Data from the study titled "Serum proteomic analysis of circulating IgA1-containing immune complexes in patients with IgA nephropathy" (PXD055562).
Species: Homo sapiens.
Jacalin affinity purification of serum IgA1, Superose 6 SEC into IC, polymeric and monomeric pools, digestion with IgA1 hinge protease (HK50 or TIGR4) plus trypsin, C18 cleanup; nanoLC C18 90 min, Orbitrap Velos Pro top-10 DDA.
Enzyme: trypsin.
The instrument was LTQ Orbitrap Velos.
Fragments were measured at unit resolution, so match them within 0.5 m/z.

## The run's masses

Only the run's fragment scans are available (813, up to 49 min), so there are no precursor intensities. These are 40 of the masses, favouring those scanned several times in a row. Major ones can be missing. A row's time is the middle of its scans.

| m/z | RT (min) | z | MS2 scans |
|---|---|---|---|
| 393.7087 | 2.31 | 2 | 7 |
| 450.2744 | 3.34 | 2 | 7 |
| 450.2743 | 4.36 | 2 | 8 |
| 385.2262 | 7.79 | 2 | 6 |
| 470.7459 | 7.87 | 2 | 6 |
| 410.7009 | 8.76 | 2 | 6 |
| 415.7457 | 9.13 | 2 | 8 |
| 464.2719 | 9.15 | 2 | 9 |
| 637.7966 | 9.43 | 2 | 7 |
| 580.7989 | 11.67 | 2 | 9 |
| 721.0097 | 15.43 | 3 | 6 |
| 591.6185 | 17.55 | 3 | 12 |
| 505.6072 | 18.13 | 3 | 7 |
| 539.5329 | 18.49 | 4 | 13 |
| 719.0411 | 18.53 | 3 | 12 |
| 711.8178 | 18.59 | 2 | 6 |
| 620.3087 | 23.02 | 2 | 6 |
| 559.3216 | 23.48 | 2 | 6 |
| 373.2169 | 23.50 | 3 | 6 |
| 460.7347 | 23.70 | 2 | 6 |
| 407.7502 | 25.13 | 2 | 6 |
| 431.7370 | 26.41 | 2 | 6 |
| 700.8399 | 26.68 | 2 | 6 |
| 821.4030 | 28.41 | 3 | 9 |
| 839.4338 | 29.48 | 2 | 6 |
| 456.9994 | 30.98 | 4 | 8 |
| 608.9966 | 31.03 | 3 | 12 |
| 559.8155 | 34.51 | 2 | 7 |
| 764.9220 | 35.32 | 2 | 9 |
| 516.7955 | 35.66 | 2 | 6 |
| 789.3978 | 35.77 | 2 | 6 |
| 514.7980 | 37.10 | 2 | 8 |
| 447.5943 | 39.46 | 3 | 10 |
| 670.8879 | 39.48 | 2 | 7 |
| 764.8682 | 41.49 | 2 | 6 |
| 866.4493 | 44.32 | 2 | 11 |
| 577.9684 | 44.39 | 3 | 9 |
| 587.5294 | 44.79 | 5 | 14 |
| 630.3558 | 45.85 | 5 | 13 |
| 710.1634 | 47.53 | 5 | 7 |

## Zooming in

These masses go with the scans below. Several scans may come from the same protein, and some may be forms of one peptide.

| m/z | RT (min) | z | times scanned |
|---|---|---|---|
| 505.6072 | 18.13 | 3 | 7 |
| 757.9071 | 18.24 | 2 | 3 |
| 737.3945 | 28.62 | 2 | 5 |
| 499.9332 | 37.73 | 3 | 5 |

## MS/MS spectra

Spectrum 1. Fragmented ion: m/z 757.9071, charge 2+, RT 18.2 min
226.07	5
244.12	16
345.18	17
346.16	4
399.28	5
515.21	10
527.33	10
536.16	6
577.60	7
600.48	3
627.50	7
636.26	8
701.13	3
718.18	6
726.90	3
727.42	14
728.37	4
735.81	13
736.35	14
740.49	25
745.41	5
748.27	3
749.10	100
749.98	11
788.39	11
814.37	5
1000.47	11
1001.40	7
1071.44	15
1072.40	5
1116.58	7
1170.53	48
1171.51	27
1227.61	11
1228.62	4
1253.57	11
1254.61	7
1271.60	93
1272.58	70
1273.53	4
Rank 1: ANGRQTVSWAVTPK
Confidence: 0.99
Protein: Alpha-2-macroglobulin (A2M, P01023)
Matched peaks:
- y2, 244.12
- y3, 345.18
- y5, 515.21
- y7, 788.39
- y10, 1116.58
- b4, 399.28
- b5, 527.33
- b7, 727.42
- b8, 814.37
- b9, 1000.47
- b10, 1071.44
- b11, 1170.53
- b12, 1271.60
- b12(2+), 636.26
- b12-H2O, 1253.57
- parent-H2O(2+), 749.10
- b7 iso1, 728.37
- b9 iso1, 1001.40
- b10 iso1, 1072.40
- b11 iso1, 1171.51

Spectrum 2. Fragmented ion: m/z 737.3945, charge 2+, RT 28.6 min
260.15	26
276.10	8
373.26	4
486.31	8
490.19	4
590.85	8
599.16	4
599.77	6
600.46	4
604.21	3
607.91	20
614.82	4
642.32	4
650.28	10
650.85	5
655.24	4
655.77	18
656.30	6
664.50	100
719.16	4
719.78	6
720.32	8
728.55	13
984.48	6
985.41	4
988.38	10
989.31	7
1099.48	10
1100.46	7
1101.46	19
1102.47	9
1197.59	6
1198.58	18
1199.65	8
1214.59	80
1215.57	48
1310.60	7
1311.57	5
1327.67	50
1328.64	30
Rank 1: FQVDNNNRLLLQ
Confidence: 0.99
Protein: Alpha-2-macroglobulin (A2M, P01023)
Matched peaks:
- y2, 260.15
- y3, 373.26
- y4, 486.31
- y5, 642.32
- y8, 984.48
- y9, 1099.48
- y10, 1198.58
- y10(2+), 599.77
- b2, 276.10
- b4, 490.19
- b5, 604.21
- b8, 988.38
- b9, 1101.46
- b10, 1214.59
- b10(2+), 607.91
- b11, 1327.67
- y10-H2O(2+), 590.85
- b10-NH3, 1197.59
- b11-NH3, 1310.60
- parent-H2O(2+), 728.55
- y8 iso1, 985.41
- b8 iso1, 989.31
- y9 iso1, 1100.46
- b9 iso1, 1102.47
- y10 iso1, 1199.65
- b10 iso1, 1215.57
- b11-NH3 iso1, 1311.57
- b11 iso1, 1328.64

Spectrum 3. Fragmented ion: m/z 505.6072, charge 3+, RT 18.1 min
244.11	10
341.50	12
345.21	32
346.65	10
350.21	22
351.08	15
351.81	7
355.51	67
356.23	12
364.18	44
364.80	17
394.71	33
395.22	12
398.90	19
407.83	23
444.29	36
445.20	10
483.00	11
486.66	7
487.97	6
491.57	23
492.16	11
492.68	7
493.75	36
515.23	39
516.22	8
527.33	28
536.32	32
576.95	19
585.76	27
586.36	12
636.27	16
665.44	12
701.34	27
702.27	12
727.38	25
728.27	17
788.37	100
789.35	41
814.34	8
The same neutral mass as scan 1, in a different charge state and at about the same time. Shared peaks include that scan's b7, b8, b12(2+), y2, y3, y5 and y7.
Rank 1: ANGRQTVSWAVTPK
Confidence: 0.99
Protein: Alpha-2-macroglobulin (A2M, P01023)
Matched peaks:
- y2, 244.11
- y3, 345.21
- y4, 444.29
- y5, 515.23
- y6, 701.34
- y7, 788.37
- y7(2+), 394.71
- y12(2+), 665.44
- b7, 727.38
- b7(2+), 364.18
- b8, 814.34
- b8(2+), 407.83
- b10(2+), 536.32
- b11(2+), 585.76
- b12(2+), 636.27
- b8-H2O(2+), 398.90
- b11-H2O(2+), 576.95
- b5 or b10-H2O(2+), 527.33
- y4 iso1, 445.20
- y5 iso1, 516.22
- y6 iso1, 702.27
- y7 iso1, 789.35

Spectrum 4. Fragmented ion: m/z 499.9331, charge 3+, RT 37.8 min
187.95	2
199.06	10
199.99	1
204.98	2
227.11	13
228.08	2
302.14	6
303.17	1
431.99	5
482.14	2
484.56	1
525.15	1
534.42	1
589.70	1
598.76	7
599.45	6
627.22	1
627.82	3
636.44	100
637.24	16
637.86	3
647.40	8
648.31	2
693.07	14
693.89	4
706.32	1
Rank 1: ILGGHLDAKGSFPW
Confidence: 0.99
Protein: Haptoglobin (HP, P00738) (or a close relative)
Matched peaks:
- y2, 302.14
- y12(2+), 636.44
- y13(2+), 693.07
- b2, 227.11
- b7, 706.32
- b10(2+), 482.14
- b13(2+), 647.40
- a2, 199.06

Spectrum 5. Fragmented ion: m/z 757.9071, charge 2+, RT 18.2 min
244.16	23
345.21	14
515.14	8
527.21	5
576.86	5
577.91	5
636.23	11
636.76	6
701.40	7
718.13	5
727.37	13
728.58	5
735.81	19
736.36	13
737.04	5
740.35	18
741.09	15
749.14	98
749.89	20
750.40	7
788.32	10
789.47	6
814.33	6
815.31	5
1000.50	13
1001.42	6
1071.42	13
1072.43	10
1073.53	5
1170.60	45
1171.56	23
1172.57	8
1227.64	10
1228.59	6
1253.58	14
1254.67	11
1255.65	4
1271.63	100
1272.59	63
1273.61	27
Same precursor as scan 1 and at about the same time. Shared peaks include that scan's b8, b9, b10, b11, b12, y2, y3 and y7.
Rank 1: ANGRQTVSWAVTPK
Confidence: 0.99
Protein: Alpha-2-macroglobulin (A2M, P01023)
Matched peaks:
- y2, 244.16
- y3, 345.21
- y6, 701.40
- y7, 788.32
- b5, 527.21
- b7, 727.37
- b8, 814.33
- b9, 1000.50
- b10, 1071.42
- b11, 1170.60
- b12, 1271.63
- b12-H2O, 1253.58
- parent-H2O(2+), 749.14
- y7 iso1, 789.47
- b9 iso1, 1001.42
- b10 iso1, 1072.43
- b11 iso1, 1171.56
- b12-H2O iso1, 1254.67

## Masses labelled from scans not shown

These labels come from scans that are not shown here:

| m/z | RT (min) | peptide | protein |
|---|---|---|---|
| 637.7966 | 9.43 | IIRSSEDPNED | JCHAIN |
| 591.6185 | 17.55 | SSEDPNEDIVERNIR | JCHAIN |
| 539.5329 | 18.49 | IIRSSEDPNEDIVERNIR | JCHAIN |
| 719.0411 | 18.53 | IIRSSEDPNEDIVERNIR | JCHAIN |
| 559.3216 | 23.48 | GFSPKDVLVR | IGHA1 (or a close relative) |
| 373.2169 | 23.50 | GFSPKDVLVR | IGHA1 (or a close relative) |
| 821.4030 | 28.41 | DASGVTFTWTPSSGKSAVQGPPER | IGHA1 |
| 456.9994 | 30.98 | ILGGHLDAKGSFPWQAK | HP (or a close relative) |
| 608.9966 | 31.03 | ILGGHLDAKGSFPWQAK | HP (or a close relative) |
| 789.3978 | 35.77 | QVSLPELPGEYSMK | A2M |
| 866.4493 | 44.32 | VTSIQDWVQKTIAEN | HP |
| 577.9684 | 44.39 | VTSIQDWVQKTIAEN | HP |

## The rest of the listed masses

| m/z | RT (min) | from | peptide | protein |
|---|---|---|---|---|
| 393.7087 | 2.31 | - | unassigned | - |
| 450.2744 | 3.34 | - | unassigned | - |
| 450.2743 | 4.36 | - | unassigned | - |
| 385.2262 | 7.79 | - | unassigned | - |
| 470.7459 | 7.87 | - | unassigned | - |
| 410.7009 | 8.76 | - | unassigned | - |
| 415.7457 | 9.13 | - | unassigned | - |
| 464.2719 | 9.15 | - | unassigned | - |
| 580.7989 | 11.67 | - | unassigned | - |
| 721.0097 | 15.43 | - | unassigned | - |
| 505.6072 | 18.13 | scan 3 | ANGRQTVSWAVTPK | A2M |
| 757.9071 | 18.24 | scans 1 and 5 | ANGRQTVSWAVTPK | A2M |
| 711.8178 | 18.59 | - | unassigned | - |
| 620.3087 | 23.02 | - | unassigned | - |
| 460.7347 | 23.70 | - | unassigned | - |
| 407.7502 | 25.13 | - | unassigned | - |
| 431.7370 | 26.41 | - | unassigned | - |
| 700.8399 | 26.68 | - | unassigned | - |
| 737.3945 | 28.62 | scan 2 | FQVDNNNRLLLQ | A2M |
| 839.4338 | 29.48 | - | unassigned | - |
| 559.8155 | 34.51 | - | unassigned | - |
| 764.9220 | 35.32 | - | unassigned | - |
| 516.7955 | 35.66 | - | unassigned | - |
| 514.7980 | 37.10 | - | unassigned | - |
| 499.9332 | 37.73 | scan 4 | ILGGHLDAKGSFPW | HP (or a close relative) |
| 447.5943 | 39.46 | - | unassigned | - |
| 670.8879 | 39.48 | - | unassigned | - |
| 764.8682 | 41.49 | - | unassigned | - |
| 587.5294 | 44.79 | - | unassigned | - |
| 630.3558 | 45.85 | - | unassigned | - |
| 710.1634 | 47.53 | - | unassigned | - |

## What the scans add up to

- Scans 1, 2, 3 and 5: 2 peptides of Alpha-2-macroglobulin (A2M, P01023). These scans cover residues 850-863 and 1290-1301 of its 1474 residues.